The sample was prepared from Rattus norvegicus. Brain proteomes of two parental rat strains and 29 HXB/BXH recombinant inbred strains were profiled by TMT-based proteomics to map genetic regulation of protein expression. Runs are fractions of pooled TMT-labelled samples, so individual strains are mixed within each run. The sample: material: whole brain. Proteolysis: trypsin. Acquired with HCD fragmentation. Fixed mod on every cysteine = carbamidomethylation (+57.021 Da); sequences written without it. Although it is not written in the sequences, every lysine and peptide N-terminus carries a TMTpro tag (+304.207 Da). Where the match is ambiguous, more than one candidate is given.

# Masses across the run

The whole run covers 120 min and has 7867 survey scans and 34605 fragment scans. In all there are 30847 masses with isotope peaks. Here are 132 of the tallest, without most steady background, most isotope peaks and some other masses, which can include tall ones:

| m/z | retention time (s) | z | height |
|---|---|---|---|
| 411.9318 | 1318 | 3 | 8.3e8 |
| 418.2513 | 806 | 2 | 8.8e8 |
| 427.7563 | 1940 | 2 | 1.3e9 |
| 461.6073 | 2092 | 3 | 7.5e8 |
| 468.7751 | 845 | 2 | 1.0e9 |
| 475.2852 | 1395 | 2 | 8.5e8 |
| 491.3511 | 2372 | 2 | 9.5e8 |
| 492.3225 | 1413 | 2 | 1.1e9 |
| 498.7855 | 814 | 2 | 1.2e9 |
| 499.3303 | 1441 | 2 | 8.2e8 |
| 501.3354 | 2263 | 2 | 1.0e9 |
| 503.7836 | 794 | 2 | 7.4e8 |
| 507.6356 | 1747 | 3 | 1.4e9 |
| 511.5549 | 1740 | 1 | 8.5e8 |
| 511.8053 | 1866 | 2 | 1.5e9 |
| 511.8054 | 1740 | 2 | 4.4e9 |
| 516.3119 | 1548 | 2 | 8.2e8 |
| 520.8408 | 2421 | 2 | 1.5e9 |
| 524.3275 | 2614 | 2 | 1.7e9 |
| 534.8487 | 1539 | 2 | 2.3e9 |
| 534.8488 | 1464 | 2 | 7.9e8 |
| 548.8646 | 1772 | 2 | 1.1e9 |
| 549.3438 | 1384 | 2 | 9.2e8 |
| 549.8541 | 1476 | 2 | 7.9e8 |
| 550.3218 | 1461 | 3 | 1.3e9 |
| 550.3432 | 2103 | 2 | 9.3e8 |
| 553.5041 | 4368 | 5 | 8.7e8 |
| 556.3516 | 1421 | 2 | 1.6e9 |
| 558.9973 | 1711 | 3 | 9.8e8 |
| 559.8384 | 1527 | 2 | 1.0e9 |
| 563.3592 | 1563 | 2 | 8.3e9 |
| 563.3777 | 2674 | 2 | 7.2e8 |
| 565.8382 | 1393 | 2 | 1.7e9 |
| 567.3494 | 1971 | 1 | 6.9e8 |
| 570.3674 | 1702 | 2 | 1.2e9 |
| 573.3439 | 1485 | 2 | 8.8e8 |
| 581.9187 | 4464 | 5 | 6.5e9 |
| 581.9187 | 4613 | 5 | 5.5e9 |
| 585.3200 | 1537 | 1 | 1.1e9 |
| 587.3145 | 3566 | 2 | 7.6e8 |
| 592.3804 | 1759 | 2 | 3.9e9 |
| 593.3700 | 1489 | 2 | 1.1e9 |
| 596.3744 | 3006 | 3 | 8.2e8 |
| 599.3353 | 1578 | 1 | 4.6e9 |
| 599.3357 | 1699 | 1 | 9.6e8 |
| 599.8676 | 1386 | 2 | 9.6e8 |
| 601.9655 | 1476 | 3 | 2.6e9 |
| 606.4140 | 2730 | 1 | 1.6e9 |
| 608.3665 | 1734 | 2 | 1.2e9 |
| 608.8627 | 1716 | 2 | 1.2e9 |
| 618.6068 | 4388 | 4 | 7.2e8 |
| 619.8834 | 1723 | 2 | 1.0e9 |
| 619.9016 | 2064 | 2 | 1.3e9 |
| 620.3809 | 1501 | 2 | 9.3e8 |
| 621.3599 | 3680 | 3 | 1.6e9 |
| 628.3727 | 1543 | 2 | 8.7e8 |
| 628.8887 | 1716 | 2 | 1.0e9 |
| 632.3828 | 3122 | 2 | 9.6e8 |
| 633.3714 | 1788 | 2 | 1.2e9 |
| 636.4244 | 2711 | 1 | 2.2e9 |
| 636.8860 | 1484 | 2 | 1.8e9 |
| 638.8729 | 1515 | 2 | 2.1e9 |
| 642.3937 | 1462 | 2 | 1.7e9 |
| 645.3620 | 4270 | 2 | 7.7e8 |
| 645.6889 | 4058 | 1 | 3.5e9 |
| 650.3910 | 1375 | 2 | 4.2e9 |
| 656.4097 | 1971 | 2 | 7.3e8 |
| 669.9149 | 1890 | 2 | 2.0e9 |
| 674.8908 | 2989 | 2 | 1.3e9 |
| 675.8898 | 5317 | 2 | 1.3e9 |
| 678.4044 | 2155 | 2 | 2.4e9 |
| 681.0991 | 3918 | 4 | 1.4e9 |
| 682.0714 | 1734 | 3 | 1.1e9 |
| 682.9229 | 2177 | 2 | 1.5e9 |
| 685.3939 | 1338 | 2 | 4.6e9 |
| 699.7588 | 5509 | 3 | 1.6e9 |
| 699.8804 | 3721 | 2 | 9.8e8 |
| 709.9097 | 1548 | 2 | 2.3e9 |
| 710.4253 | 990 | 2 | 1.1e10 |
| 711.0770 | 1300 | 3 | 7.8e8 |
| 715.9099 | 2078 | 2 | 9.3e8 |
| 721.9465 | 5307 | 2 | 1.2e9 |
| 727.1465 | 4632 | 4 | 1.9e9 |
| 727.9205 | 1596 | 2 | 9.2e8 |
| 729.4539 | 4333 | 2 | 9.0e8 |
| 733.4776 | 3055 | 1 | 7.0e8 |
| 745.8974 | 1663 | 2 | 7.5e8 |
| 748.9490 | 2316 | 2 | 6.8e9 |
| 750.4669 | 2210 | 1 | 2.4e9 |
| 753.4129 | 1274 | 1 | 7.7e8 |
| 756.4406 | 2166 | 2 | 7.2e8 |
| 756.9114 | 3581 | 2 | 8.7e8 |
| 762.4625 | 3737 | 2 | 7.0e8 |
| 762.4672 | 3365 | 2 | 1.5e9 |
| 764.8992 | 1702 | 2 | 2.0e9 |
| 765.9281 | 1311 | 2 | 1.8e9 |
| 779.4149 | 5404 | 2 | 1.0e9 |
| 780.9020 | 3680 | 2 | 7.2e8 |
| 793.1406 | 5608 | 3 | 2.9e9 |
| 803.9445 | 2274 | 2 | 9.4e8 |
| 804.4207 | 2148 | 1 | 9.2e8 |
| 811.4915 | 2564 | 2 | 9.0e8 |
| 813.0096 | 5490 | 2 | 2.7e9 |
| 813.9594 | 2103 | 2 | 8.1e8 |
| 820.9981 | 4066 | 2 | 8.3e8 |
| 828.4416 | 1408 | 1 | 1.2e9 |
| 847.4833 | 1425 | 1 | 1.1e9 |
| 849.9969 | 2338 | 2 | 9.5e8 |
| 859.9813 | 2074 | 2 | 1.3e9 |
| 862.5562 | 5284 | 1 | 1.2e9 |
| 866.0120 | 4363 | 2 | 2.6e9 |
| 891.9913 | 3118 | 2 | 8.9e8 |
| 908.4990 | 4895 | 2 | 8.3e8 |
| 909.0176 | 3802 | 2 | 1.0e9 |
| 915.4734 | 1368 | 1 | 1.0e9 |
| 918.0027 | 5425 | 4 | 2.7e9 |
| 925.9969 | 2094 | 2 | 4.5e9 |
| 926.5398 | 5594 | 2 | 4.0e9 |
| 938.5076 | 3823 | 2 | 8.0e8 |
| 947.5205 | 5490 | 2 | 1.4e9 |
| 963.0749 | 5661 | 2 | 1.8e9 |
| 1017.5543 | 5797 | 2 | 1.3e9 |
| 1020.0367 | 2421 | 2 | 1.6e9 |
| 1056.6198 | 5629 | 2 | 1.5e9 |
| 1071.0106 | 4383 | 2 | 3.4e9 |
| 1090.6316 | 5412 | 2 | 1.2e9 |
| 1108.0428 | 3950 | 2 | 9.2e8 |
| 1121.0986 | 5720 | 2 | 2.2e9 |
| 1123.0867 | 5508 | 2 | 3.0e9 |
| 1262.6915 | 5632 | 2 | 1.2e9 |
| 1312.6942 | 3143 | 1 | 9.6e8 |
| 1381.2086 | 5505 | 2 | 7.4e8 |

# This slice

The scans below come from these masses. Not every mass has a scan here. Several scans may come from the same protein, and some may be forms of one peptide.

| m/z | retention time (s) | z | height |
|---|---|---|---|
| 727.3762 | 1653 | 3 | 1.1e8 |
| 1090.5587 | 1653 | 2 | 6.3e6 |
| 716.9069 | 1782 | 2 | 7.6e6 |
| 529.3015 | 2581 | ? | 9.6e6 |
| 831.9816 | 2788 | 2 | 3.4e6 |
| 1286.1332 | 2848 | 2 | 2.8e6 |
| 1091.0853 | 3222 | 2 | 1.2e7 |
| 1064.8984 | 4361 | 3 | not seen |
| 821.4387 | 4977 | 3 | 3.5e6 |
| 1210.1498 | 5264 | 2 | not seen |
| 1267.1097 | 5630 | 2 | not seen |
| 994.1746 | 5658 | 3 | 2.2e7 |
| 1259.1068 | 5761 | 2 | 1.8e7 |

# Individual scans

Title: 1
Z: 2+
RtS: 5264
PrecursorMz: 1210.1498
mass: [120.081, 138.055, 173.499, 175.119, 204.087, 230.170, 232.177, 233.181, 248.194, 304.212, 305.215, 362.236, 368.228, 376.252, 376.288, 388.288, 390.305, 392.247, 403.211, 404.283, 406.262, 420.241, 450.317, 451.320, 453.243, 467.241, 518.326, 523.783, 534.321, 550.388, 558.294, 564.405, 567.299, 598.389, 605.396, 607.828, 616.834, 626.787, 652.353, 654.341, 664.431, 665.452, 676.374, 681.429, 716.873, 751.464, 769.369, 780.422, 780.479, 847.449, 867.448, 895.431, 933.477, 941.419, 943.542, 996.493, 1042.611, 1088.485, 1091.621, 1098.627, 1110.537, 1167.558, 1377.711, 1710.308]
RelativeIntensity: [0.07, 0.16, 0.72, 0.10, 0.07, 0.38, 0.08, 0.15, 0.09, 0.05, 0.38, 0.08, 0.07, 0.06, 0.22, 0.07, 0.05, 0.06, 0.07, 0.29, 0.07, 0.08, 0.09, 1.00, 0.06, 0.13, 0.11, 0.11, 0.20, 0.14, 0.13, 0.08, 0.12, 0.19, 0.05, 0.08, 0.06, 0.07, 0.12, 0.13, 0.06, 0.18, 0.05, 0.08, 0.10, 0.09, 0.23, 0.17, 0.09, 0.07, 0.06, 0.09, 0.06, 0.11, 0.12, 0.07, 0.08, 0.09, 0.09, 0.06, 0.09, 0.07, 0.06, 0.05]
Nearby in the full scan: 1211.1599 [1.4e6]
ID: VNFDSENGPIVYDTLK
Reliability: high
Other possibilities: none close
Source protein: Protein tyrosine phosphatase domain-containing protein 1 (Ptpdc1, A6J6Y8)
Peaks accounted for: 120.081: F immonium, 305.215: intact tag, 376.288: a1, 404.283: b1, 451.320: y1, 518.326: b2, 564.405: y2, 665.452: y3, 780.422: b4, 780.479: y4, 867.448: b5, 943.542: y5, 996.493: b6, 1042.611: y6, 1110.537: b7, 1167.558: b8

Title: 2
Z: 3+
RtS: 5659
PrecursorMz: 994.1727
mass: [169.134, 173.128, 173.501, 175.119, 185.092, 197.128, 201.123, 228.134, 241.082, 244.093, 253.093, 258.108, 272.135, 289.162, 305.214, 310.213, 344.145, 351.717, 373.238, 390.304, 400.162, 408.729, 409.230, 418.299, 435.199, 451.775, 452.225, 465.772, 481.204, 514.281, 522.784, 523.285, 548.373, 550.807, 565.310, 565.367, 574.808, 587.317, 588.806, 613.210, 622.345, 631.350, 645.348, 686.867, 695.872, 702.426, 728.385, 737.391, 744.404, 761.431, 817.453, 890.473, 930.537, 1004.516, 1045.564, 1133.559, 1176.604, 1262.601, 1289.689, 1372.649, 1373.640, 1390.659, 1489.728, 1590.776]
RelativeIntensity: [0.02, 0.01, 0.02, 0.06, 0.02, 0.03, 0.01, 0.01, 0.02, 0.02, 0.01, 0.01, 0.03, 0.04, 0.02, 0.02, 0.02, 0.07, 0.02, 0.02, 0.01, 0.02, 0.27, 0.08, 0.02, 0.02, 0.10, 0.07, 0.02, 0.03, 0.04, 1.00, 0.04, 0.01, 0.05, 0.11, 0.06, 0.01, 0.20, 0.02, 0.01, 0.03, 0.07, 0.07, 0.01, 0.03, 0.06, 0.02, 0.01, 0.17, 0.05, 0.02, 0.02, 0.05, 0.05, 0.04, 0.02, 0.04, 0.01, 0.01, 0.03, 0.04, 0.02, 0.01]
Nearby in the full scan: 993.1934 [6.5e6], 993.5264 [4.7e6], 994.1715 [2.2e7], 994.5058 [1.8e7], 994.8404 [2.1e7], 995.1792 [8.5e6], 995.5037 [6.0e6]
ID: IFHDLDMLTTVQEENEPVIYNR
Reliability: high
Other possibilities: none close
Source protein: Serine beta-lactamase-like protein LACTB, mitochondrial (Lactb, D3ZFJ6)
Peaks accounted for: 169.134: int. PV-CO, 173.128: int. TV-CO, 175.119: y1, 197.128: int. PV, 201.123: int. TV, 228.134: int. VQ, 244.093: int. EN, 253.093: int. HD, 258.108: int. QE, 272.135: y2-NH3, 289.162: y2, 305.214: intact tag, 310.213: int. PVI, 344.145: int. DLD, 351.717: b3++, 390.304: a1, 400.162: int. FHD, 409.230: b4++, 418.299: b1, 435.199: y3-NH3, 452.225: y3, 465.772: b5++, 481.204: int. HDLD, 514.281: b6-H2O++, 523.285: b6++, 565.310: y4, 565.367: b2, 587.317: int. PVIYN, 588.806: b7++, 645.348: b8++, 686.867: b9-H2O++, 695.872: b9++, 702.426: b3, 737.391: b10-H2O++, 744.404: y6-NH3, 761.431: y6, 817.453: b4, 890.473: y7, 930.537: b5, 1004.516: y8, 1045.564: b6, 1133.559: y9, 1176.604: b7, 1262.601: y10, 1289.689: b8, 1372.649: y11-H2O, 1373.640: y11-NH3, 1390.659: y11, 1489.728: y12, 1590.776: y13

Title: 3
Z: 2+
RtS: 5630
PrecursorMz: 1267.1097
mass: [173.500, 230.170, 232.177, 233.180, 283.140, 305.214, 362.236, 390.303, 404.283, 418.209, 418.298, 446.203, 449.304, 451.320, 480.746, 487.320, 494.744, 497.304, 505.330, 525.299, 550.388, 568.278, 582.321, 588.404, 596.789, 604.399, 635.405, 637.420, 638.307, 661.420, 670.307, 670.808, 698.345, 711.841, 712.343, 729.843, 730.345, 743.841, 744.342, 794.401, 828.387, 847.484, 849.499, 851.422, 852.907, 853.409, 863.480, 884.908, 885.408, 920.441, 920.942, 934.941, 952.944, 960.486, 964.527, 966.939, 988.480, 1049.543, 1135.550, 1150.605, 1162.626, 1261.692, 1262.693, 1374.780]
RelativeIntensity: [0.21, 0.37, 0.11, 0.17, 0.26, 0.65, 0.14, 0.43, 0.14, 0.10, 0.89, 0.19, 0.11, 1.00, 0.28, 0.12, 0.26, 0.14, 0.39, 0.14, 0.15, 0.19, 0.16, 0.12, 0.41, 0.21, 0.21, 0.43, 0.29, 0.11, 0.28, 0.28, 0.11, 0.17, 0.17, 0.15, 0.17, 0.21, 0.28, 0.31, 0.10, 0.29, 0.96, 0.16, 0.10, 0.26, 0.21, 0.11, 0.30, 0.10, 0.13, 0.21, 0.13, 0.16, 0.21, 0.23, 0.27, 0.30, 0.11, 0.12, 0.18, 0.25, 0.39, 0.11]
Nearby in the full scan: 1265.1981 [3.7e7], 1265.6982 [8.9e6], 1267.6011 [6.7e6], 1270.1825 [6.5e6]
ID: GYGPDGHFGM[+15.9949]FPANYVELIE
Reliability: fairly high
Other possibilities: none close
Source protein: Drebrin-like protein (Dbnl, Q9JHL4)
Peaks accounted for: 305.214: intact tag, 362.236: b1, 497.304: a2, 525.299: b2, 582.321: b3, 670.307: b10++, 670.808: b10++ isotope, 743.841: b11++, 744.342: b11++ isotope, 794.401: b5, 851.422: b6, 884.908: b14++, 960.486: a7, 988.480: b7, 1135.550: b8

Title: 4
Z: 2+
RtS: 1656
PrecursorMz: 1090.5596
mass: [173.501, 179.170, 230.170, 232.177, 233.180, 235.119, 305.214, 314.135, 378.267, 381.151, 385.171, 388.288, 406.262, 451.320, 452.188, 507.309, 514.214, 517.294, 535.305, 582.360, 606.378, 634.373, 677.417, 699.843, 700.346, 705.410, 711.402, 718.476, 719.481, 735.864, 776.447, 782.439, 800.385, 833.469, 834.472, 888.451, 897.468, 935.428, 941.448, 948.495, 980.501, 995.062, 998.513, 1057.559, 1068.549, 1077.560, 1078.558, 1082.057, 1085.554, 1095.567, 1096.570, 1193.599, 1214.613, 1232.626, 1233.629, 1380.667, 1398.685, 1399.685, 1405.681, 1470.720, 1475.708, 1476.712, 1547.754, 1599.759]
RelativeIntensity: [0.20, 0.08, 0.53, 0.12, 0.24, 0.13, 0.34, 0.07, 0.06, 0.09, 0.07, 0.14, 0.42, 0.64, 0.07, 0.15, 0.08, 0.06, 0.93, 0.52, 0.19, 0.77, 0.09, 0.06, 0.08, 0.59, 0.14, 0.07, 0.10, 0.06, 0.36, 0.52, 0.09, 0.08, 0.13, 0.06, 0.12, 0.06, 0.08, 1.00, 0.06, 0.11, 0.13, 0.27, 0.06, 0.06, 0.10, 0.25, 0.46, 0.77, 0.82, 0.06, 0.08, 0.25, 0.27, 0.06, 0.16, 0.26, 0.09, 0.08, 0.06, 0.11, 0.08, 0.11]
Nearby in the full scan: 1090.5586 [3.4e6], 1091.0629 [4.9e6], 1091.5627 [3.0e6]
ID: TEVAAGDHPTDAEMK
Reliability: high
Other possibilities: none close
Source protein: Peptidyl-prolyl cis-trans isomerase FKBP4 (Fkbp4, Q9QVC8)
Peaks accounted for: 235.119: int. HP, 305.214: intact tag, 314.135: int. PTD, 378.267: a1, 381.151: int. AGDH, 385.171: int. PTDA, 406.262: b1, 451.320: y1, 507.309: a2, 514.214: int. PTDAE, 517.294: b2-H2O, 535.305: b2, 582.360: y2, 606.378: a3, 634.373: b3, 677.417: a4, 699.843: b11++, 700.346: b11++ isotope, 705.410: b4, 711.402: y3, 776.447: b5, 782.439: y4, 833.469: b6, 897.468: y5, 948.495: b7, 980.501: y6-H2O, 998.513: y6, 1057.559: a8, 1077.560: y7-H2O, 1082.057: prec-NH3++, 1085.554: b8, 1095.567: y7, 1096.570: y7 isotope, 1214.613: y8-H2O, 1232.626: y8, 1233.629: y8 isotope, 1380.667: b11-H2O, 1398.685: b11, 1399.685: b11 isotope, 1475.708: y11

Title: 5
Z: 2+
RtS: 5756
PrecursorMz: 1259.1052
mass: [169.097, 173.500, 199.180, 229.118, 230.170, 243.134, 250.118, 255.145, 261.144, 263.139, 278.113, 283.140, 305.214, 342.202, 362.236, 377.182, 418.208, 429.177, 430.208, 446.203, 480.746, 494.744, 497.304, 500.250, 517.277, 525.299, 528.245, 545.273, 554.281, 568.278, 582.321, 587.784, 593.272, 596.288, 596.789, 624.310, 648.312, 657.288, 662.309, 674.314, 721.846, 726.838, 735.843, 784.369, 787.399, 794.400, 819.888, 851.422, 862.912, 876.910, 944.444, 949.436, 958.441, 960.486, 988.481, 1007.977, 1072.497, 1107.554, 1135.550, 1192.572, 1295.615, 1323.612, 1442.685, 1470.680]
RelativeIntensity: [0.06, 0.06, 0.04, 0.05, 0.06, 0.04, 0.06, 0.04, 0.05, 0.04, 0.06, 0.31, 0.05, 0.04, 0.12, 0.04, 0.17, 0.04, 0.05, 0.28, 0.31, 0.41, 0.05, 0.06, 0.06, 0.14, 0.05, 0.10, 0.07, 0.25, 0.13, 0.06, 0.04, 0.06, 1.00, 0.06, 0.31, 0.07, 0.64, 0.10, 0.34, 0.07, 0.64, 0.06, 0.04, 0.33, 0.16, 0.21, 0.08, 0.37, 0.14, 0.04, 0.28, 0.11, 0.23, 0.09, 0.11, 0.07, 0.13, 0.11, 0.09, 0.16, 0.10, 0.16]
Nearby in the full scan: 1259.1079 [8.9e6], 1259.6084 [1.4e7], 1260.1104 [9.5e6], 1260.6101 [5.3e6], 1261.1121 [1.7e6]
Relative to scan 3, this peptide measures about 16.01 Da lighter. The peaks in common include that scan's b1, b2, b3, b5, b6, b7 and b8. Shifted by that mass, divided by the ion's charge: that scan's b10++ to 662.309, b11++ to 735.843, b14++ to 876.910.
ID: GYGPDGHFGMFPANYVELIE
Reliability: high
Other possibilities: none close
Source protein: Drebrin-like protein (Dbnl, Q9JHL4)
Peaks accounted for: 169.097: int. PA, 229.118: int. VE, 243.134: y2-H2O, 250.118: int. NY-CO, 261.144: y2, 263.139: int. YV, 278.113: int. NY, 283.140: int. PAN, 305.214: intact tag, 342.202: int. VEL, 362.236: b1, 377.182: int. NYV, 430.208: int. FPAN, 446.203: int. PANY, 497.304: a2, 525.299: b2, 545.273: int. PANYV, 582.321: b3, 662.309: b10++, 674.314: int. PANYVE, 726.838: b11-H2O++, 735.843: b11++, 784.369: b12++, 794.400: b5, 819.888: b13++, 851.422: b6, 876.910: b14++, 949.436: b15-H2O++, 958.441: b15++, 960.486: a7, 988.481: b7, 1007.977: b16++, 1072.497: b17++, 1107.554: a8, 1135.550: b8, 1192.572: b9, 1295.615: a10, 1323.612: b10, 1442.685: a11, 1470.680: b11

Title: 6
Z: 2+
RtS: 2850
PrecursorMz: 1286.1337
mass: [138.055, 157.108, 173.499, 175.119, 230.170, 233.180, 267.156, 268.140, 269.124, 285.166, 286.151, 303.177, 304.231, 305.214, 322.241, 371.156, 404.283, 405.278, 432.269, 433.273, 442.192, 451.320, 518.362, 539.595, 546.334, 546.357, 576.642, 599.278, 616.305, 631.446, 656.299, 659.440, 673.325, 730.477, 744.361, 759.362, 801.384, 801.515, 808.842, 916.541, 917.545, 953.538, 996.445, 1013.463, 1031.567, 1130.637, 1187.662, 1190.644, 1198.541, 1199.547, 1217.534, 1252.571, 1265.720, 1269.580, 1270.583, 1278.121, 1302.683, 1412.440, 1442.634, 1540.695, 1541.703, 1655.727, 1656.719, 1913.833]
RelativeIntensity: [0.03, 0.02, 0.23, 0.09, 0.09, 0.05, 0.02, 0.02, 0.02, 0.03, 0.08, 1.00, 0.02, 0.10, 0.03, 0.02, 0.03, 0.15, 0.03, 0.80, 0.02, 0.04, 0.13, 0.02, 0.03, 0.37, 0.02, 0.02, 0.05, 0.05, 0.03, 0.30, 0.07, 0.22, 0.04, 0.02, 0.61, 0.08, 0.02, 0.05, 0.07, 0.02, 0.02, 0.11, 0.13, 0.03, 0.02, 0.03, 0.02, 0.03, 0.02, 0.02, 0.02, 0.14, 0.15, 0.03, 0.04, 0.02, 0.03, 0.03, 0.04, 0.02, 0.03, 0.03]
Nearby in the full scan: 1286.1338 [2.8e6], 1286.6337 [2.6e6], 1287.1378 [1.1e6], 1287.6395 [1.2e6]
ID: QILAADDVGDAGQPDGAGPTDQR
Reliability: high
Other possibilities: none close
Source protein: Zinc finger and BTB domain-containing protein 7A (Zbtb7a, Q9QZ48)
Peaks accounted for: 157.108: y1-H2O, 175.119: y1, 285.166: y2-H2O, 286.151: y2-NH3, 303.177: y2, 305.214: intact tag, 371.156: int. GPTD, 405.278: a1, 433.273: b1, 442.192: int. PTDQ, 518.362: a2, 546.357: b2, 599.278: y5-NH3, 616.305: y5, 631.446: a3, 656.299: y6-NH3, 659.440: b3, 673.325: y6, 730.477: b4, 744.361: y7, 801.384: y8, 801.515: b5, 916.541: b6, 996.445: y10-NH3, 1013.463: y10, 1031.567: b7, 1130.637: b8, 1187.662: b9, 1198.541: y12, 1199.547: y12 isotope, 1269.580: y13, 1270.583: y13 isotope, 1302.683: b10, 1540.695: y16, 1541.703: y16 isotope, 1655.727: y17, 1656.719: y17 isotope

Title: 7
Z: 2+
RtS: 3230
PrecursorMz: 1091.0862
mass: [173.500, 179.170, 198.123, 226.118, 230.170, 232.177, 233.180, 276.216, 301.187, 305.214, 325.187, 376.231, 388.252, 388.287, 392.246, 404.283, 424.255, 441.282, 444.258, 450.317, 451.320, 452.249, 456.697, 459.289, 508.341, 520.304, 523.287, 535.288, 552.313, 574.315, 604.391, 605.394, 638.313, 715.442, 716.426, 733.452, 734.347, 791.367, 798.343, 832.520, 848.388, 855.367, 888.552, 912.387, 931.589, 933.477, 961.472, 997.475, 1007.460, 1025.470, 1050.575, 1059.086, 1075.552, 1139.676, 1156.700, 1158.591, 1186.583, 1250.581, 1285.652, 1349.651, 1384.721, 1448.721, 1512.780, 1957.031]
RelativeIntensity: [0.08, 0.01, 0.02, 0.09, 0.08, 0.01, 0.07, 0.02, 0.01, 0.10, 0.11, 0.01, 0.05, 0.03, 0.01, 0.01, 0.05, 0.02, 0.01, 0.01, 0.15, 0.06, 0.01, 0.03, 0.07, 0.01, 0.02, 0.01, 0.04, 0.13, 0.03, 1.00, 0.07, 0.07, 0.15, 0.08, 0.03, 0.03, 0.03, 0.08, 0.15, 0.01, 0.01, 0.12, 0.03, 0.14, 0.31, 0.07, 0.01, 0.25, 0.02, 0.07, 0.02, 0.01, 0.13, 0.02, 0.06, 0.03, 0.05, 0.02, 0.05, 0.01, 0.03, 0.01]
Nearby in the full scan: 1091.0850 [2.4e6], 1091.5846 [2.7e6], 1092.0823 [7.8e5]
ID: M[+15.9949]ADCGGLPQVVQPGK
Reliability: high
Other possibilities: none close
Source protein: Protein NDRG3 (Ndrg3, Q6AYR2)
Peaks accounted for: 198.123: int. PQ-CO, 226.118: int. PQ, 305.214: intact tag, 325.187: int. PQV, 424.255: a1, 451.320: y1, 452.249: b1, 459.289: b2-CH4SO, 508.341: y2, 523.287: b2, 552.313: int. PQVVQ, 574.315: b3-CH4SO, 605.394: y3, 638.313: b3, 715.442: y4-H2O, 716.426: y4-NH3, 733.452: y4, 734.347: b4-CH4SO, 791.367: b5-CH4SO, 798.343: b4, 832.520: y5, 848.388: b6-CH4SO, 855.367: b5, 912.387: b6, 931.589: y6, 961.472: b7-CH4SO, 997.475: a7, 1007.460: b7-H2O, 1025.470: b7, 1059.086: prec-CH4SO++, 1139.676: y8-NH3, 1156.700: y8, 1186.583: b9-CH4SO, 1250.581: b9, 1285.652: b10-CH4SO, 1349.651: b10, 1384.721: b11-CH4SO, 1448.721: b11, 1512.780: b12-CH4SO

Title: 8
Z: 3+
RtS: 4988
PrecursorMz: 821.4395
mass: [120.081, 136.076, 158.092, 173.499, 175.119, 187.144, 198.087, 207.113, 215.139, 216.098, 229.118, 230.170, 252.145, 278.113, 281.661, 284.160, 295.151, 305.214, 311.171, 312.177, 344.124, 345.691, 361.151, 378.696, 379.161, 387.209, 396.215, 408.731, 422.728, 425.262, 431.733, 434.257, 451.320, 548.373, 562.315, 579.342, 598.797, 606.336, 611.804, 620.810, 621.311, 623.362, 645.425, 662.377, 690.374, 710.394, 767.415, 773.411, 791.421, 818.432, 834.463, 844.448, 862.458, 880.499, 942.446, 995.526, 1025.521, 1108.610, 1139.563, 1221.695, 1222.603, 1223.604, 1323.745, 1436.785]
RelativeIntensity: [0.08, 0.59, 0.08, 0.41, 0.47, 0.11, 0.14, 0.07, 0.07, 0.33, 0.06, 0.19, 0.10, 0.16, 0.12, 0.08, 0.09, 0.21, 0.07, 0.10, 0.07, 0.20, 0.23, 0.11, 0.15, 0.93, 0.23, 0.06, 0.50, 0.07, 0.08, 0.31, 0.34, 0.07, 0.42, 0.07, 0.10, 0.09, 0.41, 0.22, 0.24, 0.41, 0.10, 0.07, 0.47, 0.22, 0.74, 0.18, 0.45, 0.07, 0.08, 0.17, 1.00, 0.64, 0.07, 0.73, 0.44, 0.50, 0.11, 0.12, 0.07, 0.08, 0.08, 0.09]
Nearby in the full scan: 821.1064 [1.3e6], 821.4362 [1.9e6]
ID: EQQTAYNTLLDLGSPTLHR via the M+1 peak
Reliability: fairly high
Other possibilities: none close
Source protein: RCG46046 (Astn1, A6ID38)
Peaks accounted for: 136.076: Y immonium, 158.092: y1-NH3, 175.119: y1, 187.144: int. TL-CO, 198.087: int. NT-H2O, 215.139: int. TL, 216.098: int. NT, 229.118: int. LD, 278.113: int. YN, 295.151: y2-NH3, 305.214: intact tag, 312.177: y2, 361.151: int. YNT-H2O, 379.161: int. YNT, 425.262: y3, 434.257: b1, 562.315: b2, 606.336: y5-NH3, 623.362: y5, 662.377: a3, 690.374: b3, 710.394: y6, 767.415: y7, 773.411: b4-H2O, 791.421: b4, 834.463: a5, 844.448: b5-H2O, 862.458: b5, 880.499: y8, 995.526: y9, 1025.521: b6, 1108.610: y10, 1139.563: b7, 1221.695: y11, 1222.603: b8-H2O, 1223.604: b8-H2O isotope, 1436.785: y13

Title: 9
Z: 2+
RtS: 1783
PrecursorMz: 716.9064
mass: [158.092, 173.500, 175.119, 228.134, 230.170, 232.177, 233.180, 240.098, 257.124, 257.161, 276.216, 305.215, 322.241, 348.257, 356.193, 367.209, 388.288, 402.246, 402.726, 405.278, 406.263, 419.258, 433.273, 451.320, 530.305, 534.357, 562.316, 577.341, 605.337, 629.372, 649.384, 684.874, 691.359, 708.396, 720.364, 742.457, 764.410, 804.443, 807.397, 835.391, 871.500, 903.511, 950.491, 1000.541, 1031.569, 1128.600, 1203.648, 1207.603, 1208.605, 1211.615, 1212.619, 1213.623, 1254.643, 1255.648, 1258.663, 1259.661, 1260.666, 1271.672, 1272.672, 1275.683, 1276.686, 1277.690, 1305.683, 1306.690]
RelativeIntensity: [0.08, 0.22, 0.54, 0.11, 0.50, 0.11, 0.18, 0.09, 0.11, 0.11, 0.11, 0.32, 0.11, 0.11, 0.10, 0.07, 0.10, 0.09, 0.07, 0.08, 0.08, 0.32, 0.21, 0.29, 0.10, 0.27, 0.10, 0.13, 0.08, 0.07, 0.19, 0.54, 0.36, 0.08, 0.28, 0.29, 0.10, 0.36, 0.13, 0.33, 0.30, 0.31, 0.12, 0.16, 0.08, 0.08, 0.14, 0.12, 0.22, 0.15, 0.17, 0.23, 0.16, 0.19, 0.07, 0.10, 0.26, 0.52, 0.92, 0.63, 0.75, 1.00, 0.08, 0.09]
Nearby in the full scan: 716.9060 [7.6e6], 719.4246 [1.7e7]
ID: QEELVQQVR
Reliability: high
Other possibilities: none close
Source protein: Methyl-CpG binding domain protein 3 (Mbd3, F7EY92)
Peaks accounted for: 158.092: y1-NH3, 175.119: y1, 257.161: y2-NH3, 305.215: intact tag, 356.193: int. VQQ, 402.246: y3, 405.278: a1, 433.273: b1, 530.305: y4, 562.316: b2, 629.372: y5, 691.359: b3, 708.396: prec-NH3++, 742.457: y6, 804.443: b4, 871.500: y7, 903.511: b5, 1000.541: y8, 1031.569: b6

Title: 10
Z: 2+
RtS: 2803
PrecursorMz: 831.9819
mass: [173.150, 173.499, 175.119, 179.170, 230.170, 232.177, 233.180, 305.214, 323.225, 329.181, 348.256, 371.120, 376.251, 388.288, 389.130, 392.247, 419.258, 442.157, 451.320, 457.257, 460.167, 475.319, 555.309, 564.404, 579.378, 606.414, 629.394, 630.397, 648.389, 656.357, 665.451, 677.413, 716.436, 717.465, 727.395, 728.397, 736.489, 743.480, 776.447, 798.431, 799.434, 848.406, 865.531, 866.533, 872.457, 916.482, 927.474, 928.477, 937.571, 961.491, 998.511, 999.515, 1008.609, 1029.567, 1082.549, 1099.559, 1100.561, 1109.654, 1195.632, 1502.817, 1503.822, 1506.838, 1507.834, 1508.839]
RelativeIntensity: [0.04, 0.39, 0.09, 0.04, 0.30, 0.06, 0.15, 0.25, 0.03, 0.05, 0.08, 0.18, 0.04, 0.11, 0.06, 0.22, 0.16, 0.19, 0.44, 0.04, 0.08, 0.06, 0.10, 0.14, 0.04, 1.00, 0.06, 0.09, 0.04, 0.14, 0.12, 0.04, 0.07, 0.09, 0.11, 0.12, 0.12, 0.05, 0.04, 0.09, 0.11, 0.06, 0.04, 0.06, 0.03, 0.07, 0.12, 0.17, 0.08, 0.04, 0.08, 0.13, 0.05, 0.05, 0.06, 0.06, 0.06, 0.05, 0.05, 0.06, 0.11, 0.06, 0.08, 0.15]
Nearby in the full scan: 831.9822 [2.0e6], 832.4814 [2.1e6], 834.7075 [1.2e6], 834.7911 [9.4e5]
ID: SYTAAEATLK
Reliability: high
Other possibilities: none close
Source protein: Ubiquitin-like modifier activating enzyme 6 (Uba6, A0ABK0LTY5)
Peaks accounted for: 305.214: intact tag, 392.247: b1, 451.320: y1, 555.309: b2, 564.404: y2, 656.357: b3, 665.451: y3, 727.395: b4, 736.489: y4, 798.431: b5, 865.531: y5, 927.474: b6, 998.511: b7, 1099.559: b8, 1100.561: b8 isotope

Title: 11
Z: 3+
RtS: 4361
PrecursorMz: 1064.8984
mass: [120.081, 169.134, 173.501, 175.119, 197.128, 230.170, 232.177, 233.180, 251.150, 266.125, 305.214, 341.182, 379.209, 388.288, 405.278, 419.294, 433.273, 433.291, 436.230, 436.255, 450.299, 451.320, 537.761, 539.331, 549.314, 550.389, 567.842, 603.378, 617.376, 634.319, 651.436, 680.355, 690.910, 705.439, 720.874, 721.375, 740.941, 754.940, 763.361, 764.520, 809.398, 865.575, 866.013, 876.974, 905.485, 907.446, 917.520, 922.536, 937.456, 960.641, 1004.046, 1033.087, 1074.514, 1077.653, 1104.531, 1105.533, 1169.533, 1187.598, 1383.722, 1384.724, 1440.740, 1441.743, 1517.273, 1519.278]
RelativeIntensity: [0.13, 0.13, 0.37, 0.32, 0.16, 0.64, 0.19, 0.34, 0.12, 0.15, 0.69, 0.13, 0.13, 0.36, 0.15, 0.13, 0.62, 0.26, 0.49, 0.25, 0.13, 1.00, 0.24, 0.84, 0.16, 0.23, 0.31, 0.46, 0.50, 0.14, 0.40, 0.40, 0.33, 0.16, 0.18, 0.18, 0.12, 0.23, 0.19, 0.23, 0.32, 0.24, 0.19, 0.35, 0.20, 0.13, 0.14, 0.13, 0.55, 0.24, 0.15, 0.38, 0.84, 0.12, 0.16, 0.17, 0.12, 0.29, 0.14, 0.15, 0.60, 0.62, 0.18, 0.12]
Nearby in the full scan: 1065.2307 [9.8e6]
ID: QKPDGVFQEDGPVIHQEMIGGFR
Reliability: high
Other possibilities: none close
Source protein: Complement C3 (C3, P01026)
Peaks accounted for: 120.081: F immonium, 169.134: int. PV-CO, 175.119: y1, 197.128: int. PV, 251.150: int. IH, 266.125: int. HQ, 305.214: intact tag, 379.209: y3, 405.278: a1, 433.273: b1, 433.291: b2++, 436.230: y4, 537.761: y9++, 539.331: b4++, 549.314: y5, 567.842: b5++, 617.376: b6++, 680.355: y6, 690.910: b7++, 720.874: y13++, 721.375: y13++ isotope, 754.940: b8++, 809.398: y7, 865.575: b2, 876.974: b10++, 905.485: b11++, 937.456: y8, 1074.514: y9, 1077.653: b4, 1187.598: y10, 1383.722: y12, 1384.724: y12 isotope, 1440.740: y13, 1441.743: y13 isotope

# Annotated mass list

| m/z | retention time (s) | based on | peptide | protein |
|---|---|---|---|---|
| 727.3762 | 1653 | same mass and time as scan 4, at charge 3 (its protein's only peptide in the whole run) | TEVAAGDHPTDAEMK | Fkbp4 (rests on one peptide) |
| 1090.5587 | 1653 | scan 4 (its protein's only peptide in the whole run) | TEVAAGDHPTDAEMK | Fkbp4 (rests on one peptide) |
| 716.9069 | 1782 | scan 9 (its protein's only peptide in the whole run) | QEELVQQVR | Mbd3 (rests on one peptide) |
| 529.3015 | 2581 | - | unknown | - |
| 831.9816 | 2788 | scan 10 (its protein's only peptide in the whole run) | SYTAAEATLK | Uba6 (rests on one peptide) |
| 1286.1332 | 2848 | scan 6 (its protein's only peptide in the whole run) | QILAADDVGDAGQPDGAGPTDQR | Zbtb7a (rests on one peptide) |
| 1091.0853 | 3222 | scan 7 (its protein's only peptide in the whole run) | M[+15.9949]ADCGGLPQVVQPGK | Ndrg3 (rests on one peptide) |
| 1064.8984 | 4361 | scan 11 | QKPDGVFQEDGPVIHQEMIGGFR | C3 |
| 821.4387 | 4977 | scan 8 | EQQTAYNTLLDLGSPTLHR via the M+1 peak | Astn1 |
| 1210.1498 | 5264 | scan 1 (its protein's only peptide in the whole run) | VNFDSENGPIVYDTLK | Ptpdc1 (rests on one peptide) |
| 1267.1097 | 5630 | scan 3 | GYGPDGHFGM[+15.9949]FPANYVELIE | Dbnl |
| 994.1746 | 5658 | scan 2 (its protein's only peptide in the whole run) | IFHDLDMLTTVQEENEPVIYNR | Lactb (rests on one peptide) |
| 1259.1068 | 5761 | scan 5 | GYGPDGHFGMFPANYVELIE | Dbnl |